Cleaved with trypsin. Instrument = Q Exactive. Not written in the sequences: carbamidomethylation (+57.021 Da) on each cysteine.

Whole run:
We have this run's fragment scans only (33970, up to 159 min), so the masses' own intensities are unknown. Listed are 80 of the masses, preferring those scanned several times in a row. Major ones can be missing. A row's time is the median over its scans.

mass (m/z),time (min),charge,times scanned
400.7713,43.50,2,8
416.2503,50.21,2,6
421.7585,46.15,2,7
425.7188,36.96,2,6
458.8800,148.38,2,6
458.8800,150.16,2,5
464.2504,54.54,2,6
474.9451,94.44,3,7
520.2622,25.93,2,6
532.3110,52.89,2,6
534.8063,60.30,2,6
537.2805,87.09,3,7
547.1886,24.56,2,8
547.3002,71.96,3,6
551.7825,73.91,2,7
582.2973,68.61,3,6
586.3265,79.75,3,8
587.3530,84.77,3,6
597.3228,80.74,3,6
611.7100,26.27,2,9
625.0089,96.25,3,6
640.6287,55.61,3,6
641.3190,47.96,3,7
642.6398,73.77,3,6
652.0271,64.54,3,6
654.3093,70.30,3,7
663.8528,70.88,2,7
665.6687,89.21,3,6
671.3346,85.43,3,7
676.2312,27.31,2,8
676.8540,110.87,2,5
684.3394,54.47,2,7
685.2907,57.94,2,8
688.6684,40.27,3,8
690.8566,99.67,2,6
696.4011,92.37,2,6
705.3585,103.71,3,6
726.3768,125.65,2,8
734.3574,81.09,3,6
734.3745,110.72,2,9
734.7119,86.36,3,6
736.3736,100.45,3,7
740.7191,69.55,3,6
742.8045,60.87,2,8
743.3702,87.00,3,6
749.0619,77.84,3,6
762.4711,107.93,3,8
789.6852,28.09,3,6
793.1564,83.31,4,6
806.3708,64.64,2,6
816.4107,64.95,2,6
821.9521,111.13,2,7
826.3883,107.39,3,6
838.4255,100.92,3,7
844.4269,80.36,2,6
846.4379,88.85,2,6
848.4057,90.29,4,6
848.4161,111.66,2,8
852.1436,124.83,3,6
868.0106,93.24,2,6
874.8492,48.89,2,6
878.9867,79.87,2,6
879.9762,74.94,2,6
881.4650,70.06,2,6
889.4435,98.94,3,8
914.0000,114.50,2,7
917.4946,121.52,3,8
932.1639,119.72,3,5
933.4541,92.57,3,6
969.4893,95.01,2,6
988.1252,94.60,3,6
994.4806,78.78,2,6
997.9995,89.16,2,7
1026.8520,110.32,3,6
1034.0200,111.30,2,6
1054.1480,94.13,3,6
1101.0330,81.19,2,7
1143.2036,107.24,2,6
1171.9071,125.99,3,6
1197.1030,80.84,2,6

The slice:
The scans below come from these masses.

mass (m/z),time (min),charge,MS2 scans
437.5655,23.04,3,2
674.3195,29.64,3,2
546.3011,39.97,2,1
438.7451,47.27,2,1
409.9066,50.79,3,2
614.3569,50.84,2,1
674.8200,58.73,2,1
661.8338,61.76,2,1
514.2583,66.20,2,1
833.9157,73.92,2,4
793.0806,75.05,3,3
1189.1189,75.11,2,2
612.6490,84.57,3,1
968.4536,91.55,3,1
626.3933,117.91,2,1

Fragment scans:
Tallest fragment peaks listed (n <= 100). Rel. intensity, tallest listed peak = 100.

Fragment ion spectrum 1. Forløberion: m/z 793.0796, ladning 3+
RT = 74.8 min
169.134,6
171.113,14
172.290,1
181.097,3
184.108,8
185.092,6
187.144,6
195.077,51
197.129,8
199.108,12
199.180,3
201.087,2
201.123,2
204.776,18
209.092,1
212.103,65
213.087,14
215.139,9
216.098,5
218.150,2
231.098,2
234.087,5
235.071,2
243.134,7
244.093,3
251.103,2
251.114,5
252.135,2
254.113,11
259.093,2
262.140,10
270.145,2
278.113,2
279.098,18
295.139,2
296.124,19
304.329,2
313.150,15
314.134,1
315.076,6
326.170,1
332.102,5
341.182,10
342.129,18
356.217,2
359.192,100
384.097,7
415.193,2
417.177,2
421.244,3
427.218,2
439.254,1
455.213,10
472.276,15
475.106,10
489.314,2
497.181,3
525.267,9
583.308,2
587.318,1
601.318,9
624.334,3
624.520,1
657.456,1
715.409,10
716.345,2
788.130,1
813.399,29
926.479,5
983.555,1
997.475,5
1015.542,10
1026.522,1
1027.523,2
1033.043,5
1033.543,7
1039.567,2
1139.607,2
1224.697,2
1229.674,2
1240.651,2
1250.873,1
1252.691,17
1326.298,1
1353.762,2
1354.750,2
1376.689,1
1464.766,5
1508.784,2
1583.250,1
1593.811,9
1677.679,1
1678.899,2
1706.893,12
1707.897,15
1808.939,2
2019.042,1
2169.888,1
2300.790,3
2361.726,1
Proposed sequence: NPTPTAQTLREELLPDELPDK - 99%
Labelled peaks: 171.113 is internal-PT-28, 181.097 is internal-PT-18, 184.108 is a2, 185.092 is internal-PD-28, 187.144 is internal-TL-28, 195.077 is b2-17, 197.129 is internal-TL-18, 199.108 is internal-PT, 212.103 is b2, 213.087 is internal-PD, 215.139 is internal-TL, 231.098 is internal-EE-28, 243.134 is internal-EL, 252.135 is internal-PTA-18, 259.093 is internal-EE, 262.140 is y2, 270.145 is internal-PTA, 295.139 is b3-18, 296.124 is b3-17, 313.150 is b3, 326.170 is internal-LPD, 341.182 is y3-18, 342.129 is internal-PDE, 356.217 is internal-ELL, 359.192 is y3, 415.193 is internal-REE, 439.254 is internal-LLPD, 455.213 is internal-LPDE, 472.276 is y4, 583.308 is y5-18, 601.318 is y5, 716.345 is y6, 813.399 is y7, 926.479 is y8, 1033.043 is y18^2, 1033.543 is y18^2 isotope, 1039.567 is y9, 2019.042 is b18

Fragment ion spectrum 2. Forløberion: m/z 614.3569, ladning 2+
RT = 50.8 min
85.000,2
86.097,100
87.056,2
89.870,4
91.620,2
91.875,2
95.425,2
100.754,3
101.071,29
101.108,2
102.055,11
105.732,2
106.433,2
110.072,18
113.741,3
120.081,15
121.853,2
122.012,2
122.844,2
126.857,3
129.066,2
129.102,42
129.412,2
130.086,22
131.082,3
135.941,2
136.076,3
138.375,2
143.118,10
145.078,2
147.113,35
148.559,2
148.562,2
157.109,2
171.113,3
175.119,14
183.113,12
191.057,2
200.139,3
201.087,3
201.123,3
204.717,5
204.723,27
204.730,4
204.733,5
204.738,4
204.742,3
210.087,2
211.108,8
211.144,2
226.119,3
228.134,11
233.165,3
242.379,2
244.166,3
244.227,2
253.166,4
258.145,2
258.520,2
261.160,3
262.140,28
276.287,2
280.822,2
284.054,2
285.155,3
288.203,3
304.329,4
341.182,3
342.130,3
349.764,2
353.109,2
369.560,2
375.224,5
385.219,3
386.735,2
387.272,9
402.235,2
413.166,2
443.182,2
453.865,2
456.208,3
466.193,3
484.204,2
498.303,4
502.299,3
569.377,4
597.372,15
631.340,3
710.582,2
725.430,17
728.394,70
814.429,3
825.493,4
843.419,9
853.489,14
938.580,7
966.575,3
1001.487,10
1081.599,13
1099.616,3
Proposed sequence: LRDIVQQLDK - 99%
Labelled peaks: 86.097 is L/I immonium, 101.071 is Q immonium, 101.108 is K immonium, 129.102 is y1-18, 130.086 is y1-17, 147.113 is y1, 253.166 is b2-17, 262.140 is y2, 375.224 is y3, 385.219 is b3, 498.303 is b4, 569.377 is a5, 597.372 is b5, 631.340 is y5, 725.430 is b6, 825.493 is a7, 853.489 is b7, 938.580 is a8, 966.575 is b8, 1081.599 is b9

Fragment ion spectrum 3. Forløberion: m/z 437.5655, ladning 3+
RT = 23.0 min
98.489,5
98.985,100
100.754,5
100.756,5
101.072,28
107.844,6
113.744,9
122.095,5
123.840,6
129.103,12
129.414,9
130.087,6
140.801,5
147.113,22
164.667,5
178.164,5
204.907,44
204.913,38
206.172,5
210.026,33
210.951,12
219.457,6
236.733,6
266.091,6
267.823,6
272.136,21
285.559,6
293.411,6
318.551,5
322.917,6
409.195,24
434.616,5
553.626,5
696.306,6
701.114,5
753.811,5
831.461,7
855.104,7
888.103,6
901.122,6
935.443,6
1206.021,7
Proposed sequence: RDHASEVQQLK - 99%
Labelled peaks: 101.072 is Q immonium, 129.103 is y1-18, 130.087 is y1-17, 147.113 is y1, 272.136 is b2, 409.195 is b3, 696.306 is b6, 831.461 is y7

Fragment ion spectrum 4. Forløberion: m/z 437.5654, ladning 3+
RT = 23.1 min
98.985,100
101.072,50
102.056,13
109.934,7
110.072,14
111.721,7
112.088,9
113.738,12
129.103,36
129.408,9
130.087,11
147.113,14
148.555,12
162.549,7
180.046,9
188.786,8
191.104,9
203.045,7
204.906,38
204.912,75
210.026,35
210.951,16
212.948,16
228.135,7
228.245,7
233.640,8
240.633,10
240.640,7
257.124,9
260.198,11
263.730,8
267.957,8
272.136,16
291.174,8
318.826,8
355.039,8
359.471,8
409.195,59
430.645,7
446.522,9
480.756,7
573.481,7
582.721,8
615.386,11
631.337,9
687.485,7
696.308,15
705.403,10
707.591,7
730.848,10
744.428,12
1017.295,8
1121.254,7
The same precursor as scan 3 and at about the same time. Shared peaks include scan 3's b2, b3, b6 and y1.
Proposed sequence: RDHASEVQQLK - 99%
Labelled peaks: 101.072 is Q immonium, 102.056 is E immonium, 110.072 is H immonium, 112.088 is R-17 immonium, 129.103 is y1-18, 130.087 is y1-17, 147.113 is y1, 260.198 is y2, 272.136 is b2, 409.195 is b3, 615.386 is y5, 696.308 is b6, 744.428 is y6

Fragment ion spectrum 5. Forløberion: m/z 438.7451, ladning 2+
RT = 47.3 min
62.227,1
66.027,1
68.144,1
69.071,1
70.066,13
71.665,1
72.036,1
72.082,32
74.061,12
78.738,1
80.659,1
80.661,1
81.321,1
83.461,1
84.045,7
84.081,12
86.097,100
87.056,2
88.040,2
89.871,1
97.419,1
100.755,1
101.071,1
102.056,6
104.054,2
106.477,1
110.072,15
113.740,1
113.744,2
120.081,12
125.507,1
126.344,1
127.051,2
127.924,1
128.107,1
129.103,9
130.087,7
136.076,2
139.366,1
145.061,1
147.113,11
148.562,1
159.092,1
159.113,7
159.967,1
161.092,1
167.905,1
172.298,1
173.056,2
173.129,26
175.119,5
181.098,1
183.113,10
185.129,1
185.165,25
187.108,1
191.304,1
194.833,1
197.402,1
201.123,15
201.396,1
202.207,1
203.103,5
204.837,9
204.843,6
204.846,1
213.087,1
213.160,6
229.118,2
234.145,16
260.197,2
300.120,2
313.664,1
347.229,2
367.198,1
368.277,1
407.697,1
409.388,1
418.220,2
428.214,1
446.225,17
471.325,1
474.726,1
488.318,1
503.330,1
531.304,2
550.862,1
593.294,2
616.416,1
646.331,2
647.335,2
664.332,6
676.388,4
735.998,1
Proposed sequence: IVAFPDSK - 70%; none of these - 30%
Labelled peaks: 70.066 is P immonium, 72.082 is V immonium, 84.081 is K-17 immonium, 86.097 is L/I immonium, 88.040 is D immonium, 120.081 is F immonium, 129.103 is y1-18, 130.087 is y1-17, 147.113 is y1, 185.165 is a2, 213.087 is internal-PD, 213.160 is b2, 234.145 is y2, 300.120 is internal-PDS, 428.214 is y4-18, 446.225 is y4, 593.294 is y5, 664.332 is y6

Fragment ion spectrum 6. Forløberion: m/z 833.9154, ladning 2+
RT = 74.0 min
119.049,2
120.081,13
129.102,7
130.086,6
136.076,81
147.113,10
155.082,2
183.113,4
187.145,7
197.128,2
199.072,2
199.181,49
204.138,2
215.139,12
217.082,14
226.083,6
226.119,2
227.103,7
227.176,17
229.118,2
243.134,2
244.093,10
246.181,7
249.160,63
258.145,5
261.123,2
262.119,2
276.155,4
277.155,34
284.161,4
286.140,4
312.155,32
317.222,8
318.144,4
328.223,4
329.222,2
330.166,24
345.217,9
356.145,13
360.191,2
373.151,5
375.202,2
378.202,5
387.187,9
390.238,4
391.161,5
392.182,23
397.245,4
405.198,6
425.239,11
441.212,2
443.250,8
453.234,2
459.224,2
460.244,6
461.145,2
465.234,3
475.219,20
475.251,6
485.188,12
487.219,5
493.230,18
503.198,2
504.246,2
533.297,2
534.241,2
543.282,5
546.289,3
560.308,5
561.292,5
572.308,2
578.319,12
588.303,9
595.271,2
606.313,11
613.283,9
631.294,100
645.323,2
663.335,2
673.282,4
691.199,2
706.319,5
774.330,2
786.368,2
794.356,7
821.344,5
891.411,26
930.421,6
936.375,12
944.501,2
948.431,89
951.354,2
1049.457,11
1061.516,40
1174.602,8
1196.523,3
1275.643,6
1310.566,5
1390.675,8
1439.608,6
Proposed sequence: YLDTLIGPYPEEEK - 99%
Labelled peaks: 129.102 is y1-18, 130.086 is y1-17, 136.076 is Y immonium, 147.113 is y1, 155.082 is internal-GP, 187.145 is internal-TL-28, 197.128 is internal-TL-18, 199.072 is internal-DT-18, 199.181 is internal-LI-28, 215.139 is internal-TL, 217.082 is internal-DT, 227.103 is internal-PE, 227.176 is internal-LI, 229.118 is internal-LD, 249.160 is a2, 258.145 is y2-18, 261.123 is internal-PY, 276.155 is y2, 277.155 is b2, 312.155 is internal-LDT-18, 318.144 is internal-GPY, 328.223 is internal-TLI, 330.166 is internal-LDT, 356.145 is internal-PEE, 387.187 is y3-18, 392.182 is b3, 405.198 is y3, 443.250 is internal-LDTL, 465.234 is a4, 475.219 is b4-18, 485.188 is internal-PEEE, 487.219 is internal-PYPE, 493.230 is b4, 534.241 is y4, 578.319 is a5, 588.303 is b5-18, 606.313 is b5, 613.283 is y5-18, 631.294 is y5, 794.356 is y6, 891.411 is y7, 930.421 is y8-18, 948.431 is y8, 1061.516 is y9, 1174.602 is y10, 1275.643 is y11, 1390.675 is y12

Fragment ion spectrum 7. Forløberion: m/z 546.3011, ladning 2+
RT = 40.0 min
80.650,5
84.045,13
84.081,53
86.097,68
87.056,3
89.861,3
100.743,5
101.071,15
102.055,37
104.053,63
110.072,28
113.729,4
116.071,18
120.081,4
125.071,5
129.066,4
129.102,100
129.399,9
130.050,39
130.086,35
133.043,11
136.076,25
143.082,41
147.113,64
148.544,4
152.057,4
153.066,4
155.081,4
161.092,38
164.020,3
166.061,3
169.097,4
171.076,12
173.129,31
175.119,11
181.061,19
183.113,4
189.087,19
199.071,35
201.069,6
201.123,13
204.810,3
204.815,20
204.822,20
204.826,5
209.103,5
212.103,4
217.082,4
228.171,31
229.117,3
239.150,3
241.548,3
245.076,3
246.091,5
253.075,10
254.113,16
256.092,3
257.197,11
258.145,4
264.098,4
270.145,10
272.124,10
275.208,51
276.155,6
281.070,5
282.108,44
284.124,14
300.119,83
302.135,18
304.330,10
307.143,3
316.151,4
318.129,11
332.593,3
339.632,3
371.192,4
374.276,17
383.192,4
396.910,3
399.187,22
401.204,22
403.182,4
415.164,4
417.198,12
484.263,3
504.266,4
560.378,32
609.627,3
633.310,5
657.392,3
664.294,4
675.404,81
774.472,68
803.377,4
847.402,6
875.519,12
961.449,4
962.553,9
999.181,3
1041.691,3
Proposed sequence: [Acetyl]-SSTVDSVVKK - 99%
Labelled peaks: 84.081 is K-17 immonium, 102.055 is a1, 129.102 is y1-18, 130.050 is b1, 130.086 is y1-17, 147.113 is y1, 189.087 is a2, 199.071 is b2-18, 217.082 is b2, 257.197 is y2-18, 275.208 is y2, 284.124 is internal-VDS-18, 300.119 is b3-18, 302.135 is internal-VDS, 316.151 is internal-TVD, 318.129 is b3, 374.276 is y3, 399.187 is b4-18, 401.204 is internal-VDSV, 403.182 is internal-STVD, 417.198 is b4, 560.378 is y5, 657.392 is y6-18, 675.404 is y6, 774.472 is y7, 875.519 is y8, 962.553 is y9
Looks chimeric with: MNDVEDIEK [z=2] - 246.091 is b2, 276.155 is y2, 504.266 is y4, 633.310 is y5, 847.402 is y7, 961.449 is y8

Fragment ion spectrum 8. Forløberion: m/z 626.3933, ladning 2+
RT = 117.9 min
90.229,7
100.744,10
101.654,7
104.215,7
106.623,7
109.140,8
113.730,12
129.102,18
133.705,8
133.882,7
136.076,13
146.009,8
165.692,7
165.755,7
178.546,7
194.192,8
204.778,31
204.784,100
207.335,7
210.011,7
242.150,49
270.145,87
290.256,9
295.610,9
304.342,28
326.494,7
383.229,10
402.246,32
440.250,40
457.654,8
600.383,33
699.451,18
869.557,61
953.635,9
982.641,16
Proposed sequence: [Acetyl]-AGVIGIVVVGLGR - 99%
Labelled peaks: 242.150 is a3, 270.145 is b3, 383.229 is b4, 402.246 is y4, 440.250 is b5, 600.383 is y6, 699.451 is y7, 869.557 is y9, 982.641 is y10

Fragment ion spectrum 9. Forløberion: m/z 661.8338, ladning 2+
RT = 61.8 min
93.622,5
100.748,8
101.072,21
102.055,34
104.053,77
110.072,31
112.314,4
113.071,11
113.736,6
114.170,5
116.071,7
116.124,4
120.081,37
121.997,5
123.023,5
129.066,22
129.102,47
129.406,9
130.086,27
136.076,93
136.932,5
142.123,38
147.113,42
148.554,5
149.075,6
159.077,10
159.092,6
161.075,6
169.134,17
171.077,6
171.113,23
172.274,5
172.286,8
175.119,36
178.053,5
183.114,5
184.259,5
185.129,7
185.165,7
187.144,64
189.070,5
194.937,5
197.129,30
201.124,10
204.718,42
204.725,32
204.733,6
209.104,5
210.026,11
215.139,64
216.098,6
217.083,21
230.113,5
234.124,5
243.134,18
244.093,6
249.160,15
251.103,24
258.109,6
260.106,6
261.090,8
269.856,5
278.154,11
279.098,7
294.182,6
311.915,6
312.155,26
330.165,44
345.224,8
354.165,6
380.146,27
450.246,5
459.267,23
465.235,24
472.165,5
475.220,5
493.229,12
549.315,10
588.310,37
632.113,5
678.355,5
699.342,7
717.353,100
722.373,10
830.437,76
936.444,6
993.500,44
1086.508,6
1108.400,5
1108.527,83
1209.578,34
Proposed sequence: ITDYLEENGLR - 99%
Labelled peaks: 102.055 is E immonium, 136.076 is Y immonium, 171.113 is internal-GL, 175.119 is y1, 187.144 is a2, 197.129 is b2-18, 215.139 is b2, 216.098 is internal-EN-28, 217.083 is internal-TD, 243.134 is internal-LE, 244.093 is internal-EN, 251.103 is internal-DY-28, 279.098 is internal-DY, 312.155 is b3-18, 330.165 is b3, 345.224 is y3, 380.146 is internal-TDY, 459.267 is y4, 465.235 is a4, 475.220 is b4-18, 493.229 is b4, 588.310 is y5, 699.342 is y6-18, 717.353 is y6, 830.437 is y7, 993.500 is y8, 1108.527 is y9, 1209.578 is y10

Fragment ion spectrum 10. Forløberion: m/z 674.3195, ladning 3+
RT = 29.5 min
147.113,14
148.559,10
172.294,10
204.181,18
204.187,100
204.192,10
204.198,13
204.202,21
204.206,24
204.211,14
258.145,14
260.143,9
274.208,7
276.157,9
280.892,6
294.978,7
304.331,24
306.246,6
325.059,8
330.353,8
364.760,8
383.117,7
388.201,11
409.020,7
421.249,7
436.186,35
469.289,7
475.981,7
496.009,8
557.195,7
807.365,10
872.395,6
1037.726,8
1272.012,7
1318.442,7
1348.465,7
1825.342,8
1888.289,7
Proposed sequence: MKQEPVRTEDGNSICEK - 90%
Labelled peaks: 147.113 is y1, 258.145 is y2-18, 260.143 is b2, 276.157 is y2, 388.201 is b3, 436.186 is y3, 807.365 is y7, 872.395 is y15-18^2

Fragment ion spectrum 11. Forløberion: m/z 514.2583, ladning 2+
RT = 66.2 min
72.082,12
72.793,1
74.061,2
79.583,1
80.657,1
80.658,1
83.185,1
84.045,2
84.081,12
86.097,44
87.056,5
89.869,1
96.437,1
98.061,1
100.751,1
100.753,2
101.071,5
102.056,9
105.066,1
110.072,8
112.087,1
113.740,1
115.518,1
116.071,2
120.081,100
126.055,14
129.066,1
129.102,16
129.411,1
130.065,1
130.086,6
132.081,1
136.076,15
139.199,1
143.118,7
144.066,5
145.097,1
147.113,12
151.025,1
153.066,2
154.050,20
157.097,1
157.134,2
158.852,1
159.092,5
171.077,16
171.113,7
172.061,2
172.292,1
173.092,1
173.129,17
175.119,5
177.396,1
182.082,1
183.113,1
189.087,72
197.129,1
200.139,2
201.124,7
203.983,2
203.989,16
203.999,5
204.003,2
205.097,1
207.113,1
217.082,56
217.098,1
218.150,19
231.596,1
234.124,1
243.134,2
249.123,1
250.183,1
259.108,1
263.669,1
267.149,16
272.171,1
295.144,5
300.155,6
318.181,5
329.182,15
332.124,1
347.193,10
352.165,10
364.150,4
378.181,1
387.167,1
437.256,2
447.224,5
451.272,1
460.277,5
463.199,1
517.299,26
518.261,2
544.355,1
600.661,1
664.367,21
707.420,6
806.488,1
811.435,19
Proposed sequence: SEFFGIEAK - 99%
Labelled peaks: 84.045 is E-18 immonium, 84.081 is K-17 immonium, 86.097 is L/I immonium, 102.056 is E immonium, 120.081 is F immonium, 129.102 is y1-18, 130.086 is y1-17, 143.118 is internal-GI-28, 147.113 is y1, 171.113 is internal-GI, 189.087 is a2, 200.139 is y2-18, 201.124 is y2-17, 205.097 is internal-FG, 217.082 is b2, 218.150 is y2, 243.134 is internal-IE, 267.149 is internal-FF-28, 295.144 is internal-FF, 300.155 is internal-GIE, 318.181 is internal-FGI, 329.182 is y3-18, 347.193 is y3, 352.165 is internal-FFG, 364.150 is b3, 447.224 is internal-FGIE, 460.277 is y4, 517.299 is y5, 664.367 is y6, 811.435 is y7

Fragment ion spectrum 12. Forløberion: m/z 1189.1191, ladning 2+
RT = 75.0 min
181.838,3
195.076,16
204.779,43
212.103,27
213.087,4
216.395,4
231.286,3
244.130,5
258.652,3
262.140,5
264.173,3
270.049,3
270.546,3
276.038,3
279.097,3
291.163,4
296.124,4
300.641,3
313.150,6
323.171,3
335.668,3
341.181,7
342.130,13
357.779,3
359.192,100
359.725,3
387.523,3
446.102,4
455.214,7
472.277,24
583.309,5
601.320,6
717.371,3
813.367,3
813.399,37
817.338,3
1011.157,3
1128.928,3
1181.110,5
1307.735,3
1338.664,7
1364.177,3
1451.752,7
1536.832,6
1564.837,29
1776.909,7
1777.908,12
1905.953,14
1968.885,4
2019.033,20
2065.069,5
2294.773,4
The same neutral mass as scan 1, in a different charge state and at about the same time. The peaks in common include scan 1's b2, b3, b18, y2, y3, y4, y5 and y7.
Proposed sequence: NPTPTAQTLREELLPDELPDK - 90%
Labelled peaks: 195.076 is b2-17, 212.103 is b2, 213.087 is internal-PD, 244.130 is y2-18, 262.140 is y2, 296.124 is b3-17, 313.150 is b3, 341.181 is y3-18, 342.130 is internal-PDE, 359.192 is y3, 455.214 is internal-LPDE, 472.277 is y4, 583.309 is y5-18, 601.320 is y5, 717.371 is b13-18^2, 813.399 is y7, 1338.664 is b12, 1451.752 is b13, 1536.832 is a14, 1564.837 is b14, 1776.909 is b16, 1777.908 is b16 isotope, 1905.953 is b17, 2019.033 is b18, 2065.069 is y18

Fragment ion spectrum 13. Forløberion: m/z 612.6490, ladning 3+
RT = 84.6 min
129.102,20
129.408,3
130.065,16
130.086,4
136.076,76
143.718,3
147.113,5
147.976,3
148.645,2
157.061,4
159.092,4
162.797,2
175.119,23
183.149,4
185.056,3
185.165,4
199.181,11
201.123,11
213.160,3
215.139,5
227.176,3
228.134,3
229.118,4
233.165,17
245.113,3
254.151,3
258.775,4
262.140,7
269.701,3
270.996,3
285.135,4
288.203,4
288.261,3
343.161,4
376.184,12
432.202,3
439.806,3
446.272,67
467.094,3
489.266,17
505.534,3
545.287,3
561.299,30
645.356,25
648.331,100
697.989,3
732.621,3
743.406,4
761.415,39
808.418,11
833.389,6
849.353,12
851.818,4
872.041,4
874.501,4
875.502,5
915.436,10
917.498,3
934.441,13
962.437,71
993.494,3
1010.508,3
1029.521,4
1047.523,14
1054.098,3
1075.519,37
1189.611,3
Proposed sequence: IFDRDWELLSDGTLR - 99%
Labelled peaks: 159.092 is W immonium, 175.119 is y1, 199.181 is internal-LL-28, 201.123 is internal-LS, 215.139 is internal-TL, 227.176 is internal-LL, 233.165 is a2, 288.203 is y2, 376.184 is b3, 446.272 is y4, 561.299 is y5, 648.331 is y6, 743.406 is y7-18, 761.415 is y7, 833.389 is b6, 874.501 is y8, 875.502 is y8 isotope, 934.441 is a7, 962.437 is b7, 1047.523 is a8, 1075.519 is b8, 1189.611 is y10

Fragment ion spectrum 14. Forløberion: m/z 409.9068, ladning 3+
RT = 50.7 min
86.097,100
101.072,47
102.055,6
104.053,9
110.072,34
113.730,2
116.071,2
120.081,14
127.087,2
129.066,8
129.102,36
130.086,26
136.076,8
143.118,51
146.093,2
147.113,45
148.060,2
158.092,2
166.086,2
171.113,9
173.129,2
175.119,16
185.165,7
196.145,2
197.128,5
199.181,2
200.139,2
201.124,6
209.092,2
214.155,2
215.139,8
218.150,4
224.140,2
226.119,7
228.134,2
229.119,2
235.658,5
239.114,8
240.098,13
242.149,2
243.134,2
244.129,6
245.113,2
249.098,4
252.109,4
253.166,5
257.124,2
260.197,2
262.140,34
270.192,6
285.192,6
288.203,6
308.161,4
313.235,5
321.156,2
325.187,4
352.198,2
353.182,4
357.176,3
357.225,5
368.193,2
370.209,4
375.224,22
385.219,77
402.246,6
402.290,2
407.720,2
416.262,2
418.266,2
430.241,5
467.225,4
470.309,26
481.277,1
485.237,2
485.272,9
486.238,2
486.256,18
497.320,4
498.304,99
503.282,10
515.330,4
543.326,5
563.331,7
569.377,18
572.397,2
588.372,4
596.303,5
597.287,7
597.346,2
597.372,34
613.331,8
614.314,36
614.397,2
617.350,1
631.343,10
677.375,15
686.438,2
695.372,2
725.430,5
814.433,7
The same neutral mass as scan 2, at another charge and at about the same time. Shared peaks include that scan's b3, b4, b5, b6, y1, y2, y3 and y5.
Proposed sequence: LRDIVQQLDK - 99%
Labelled peaks: 86.097 is L/I immonium, 101.072 is Q immonium, 127.087 is b2-17^2, 129.102 is y1-18, 130.086 is y1-17, 147.113 is y1, 200.139 is internal-VQ-28, 201.124 is internal-DI-28, 214.155 is internal-QL-28, 228.134 is internal-VQ, 229.119 is internal-DI, 242.149 is internal-QL, 244.129 is y2-18, 245.113 is y2-17, 253.166 is b2-17, 257.124 is internal-QQ, 262.140 is y2, 270.192 is b2, 357.176 is internal-QLD, 357.225 is a3, 368.193 is b3-17, 370.209 is internal-QQL, 375.224 is y3, 385.219 is b3, 470.309 is a4, 481.277 is b4-17, 485.237 is internal-QQLD, 485.272 is y4-18, 486.256 is y4-17, 498.304 is b4, 503.282 is y4, 569.377 is a5, 597.372 is b5, 613.331 is y5-18, 614.314 is y5-17, 631.343 is y5, 725.430 is b6

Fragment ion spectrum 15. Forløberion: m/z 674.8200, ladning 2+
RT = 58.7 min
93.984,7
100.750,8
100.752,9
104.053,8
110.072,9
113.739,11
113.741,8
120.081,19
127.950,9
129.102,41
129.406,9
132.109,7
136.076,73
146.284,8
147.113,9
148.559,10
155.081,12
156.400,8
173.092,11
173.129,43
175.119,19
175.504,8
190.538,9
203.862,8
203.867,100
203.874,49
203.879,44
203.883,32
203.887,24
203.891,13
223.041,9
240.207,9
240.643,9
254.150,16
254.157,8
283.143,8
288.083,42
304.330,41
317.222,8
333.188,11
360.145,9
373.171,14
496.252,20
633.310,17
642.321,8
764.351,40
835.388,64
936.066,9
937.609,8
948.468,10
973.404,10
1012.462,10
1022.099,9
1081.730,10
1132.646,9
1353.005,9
Proposed sequence: DGDLLAMHYTGR - 99%
Labelled peaks: 104.053 is M immonium, 110.072 is H immonium, 136.076 is Y immonium, 175.119 is y1, 288.083 is b3, 333.188 is y3, 496.252 is y4, 633.310 is y5, 764.351 is y6, 835.388 is y7, 948.468 is y8

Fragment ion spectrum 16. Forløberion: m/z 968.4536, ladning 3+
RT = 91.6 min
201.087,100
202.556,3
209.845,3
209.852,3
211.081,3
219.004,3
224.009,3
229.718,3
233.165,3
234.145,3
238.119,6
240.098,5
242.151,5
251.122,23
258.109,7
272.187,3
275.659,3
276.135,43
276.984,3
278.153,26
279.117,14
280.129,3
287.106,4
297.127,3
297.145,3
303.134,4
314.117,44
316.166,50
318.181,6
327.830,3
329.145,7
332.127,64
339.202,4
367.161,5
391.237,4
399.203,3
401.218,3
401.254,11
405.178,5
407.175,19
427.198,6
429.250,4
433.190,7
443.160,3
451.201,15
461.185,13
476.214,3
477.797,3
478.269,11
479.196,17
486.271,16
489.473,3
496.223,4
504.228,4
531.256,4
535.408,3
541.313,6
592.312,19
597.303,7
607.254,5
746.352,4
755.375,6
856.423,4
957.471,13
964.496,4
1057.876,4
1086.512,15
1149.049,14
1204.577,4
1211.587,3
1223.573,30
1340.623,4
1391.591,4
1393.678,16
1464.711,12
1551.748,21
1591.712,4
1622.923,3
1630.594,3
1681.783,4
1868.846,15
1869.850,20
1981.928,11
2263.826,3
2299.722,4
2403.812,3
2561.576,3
Proposed sequence: EAMFQPAFLGMESAGIHETTYNSIMK - 99%
Labelled peaks: 201.087 is b2, 242.151 is internal-AGI, 251.122 is internal-MF-28, 276.135 is internal-FQ, 278.153 is y2, 279.117 is internal-MF, 314.117 is b3-18, 316.166 is internal-PAF, 318.181 is internal-FLG, 332.127 is b3, 391.237 is y3, 407.175 is internal-MFQ, 429.250 is internal-PAFL, 451.201 is a4, 461.185 is b4-18, 478.269 is y4, 479.196 is b4, 486.271 is internal-PAFLG, 504.228 is internal-MFQP, 592.312 is y5, 607.254 is b5, 755.375 is y6, 856.423 is y7, 957.471 is y8, 1086.512 is y9, 1149.049 is y21^2, 1204.577 is y22-17^2, 1393.678 is y12, 1464.711 is y13, 1551.748 is y14, 1868.846 is y17, 1869.850 is y17 isotope, 1981.928 is y18

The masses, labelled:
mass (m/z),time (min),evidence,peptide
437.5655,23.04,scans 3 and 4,RDHASEVQQLK
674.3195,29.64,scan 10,MKQEPVRTEDGNSICEK
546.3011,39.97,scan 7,[Acetyl]-SSTVDSVVKK
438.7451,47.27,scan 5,IVAFPDSK (uncertain)
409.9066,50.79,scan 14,LRDIVQQLDK
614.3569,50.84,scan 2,LRDIVQQLDK
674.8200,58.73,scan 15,DGDLLAMHYTGR
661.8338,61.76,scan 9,ITDYLEENGLR
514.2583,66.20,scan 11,SEFFGIEAK
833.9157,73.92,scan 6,YLDTLIGPYPEEEK
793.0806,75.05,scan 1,NPTPTAQTLREELLPDELPDK
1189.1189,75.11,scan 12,NPTPTAQTLREELLPDELPDK
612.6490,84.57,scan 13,IFDRDWELLSDGTLR
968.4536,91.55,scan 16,EAMFQPAFLGMESAGIHETTYNSIMK
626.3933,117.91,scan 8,[Acetyl]-AGVIGIVVVGLGR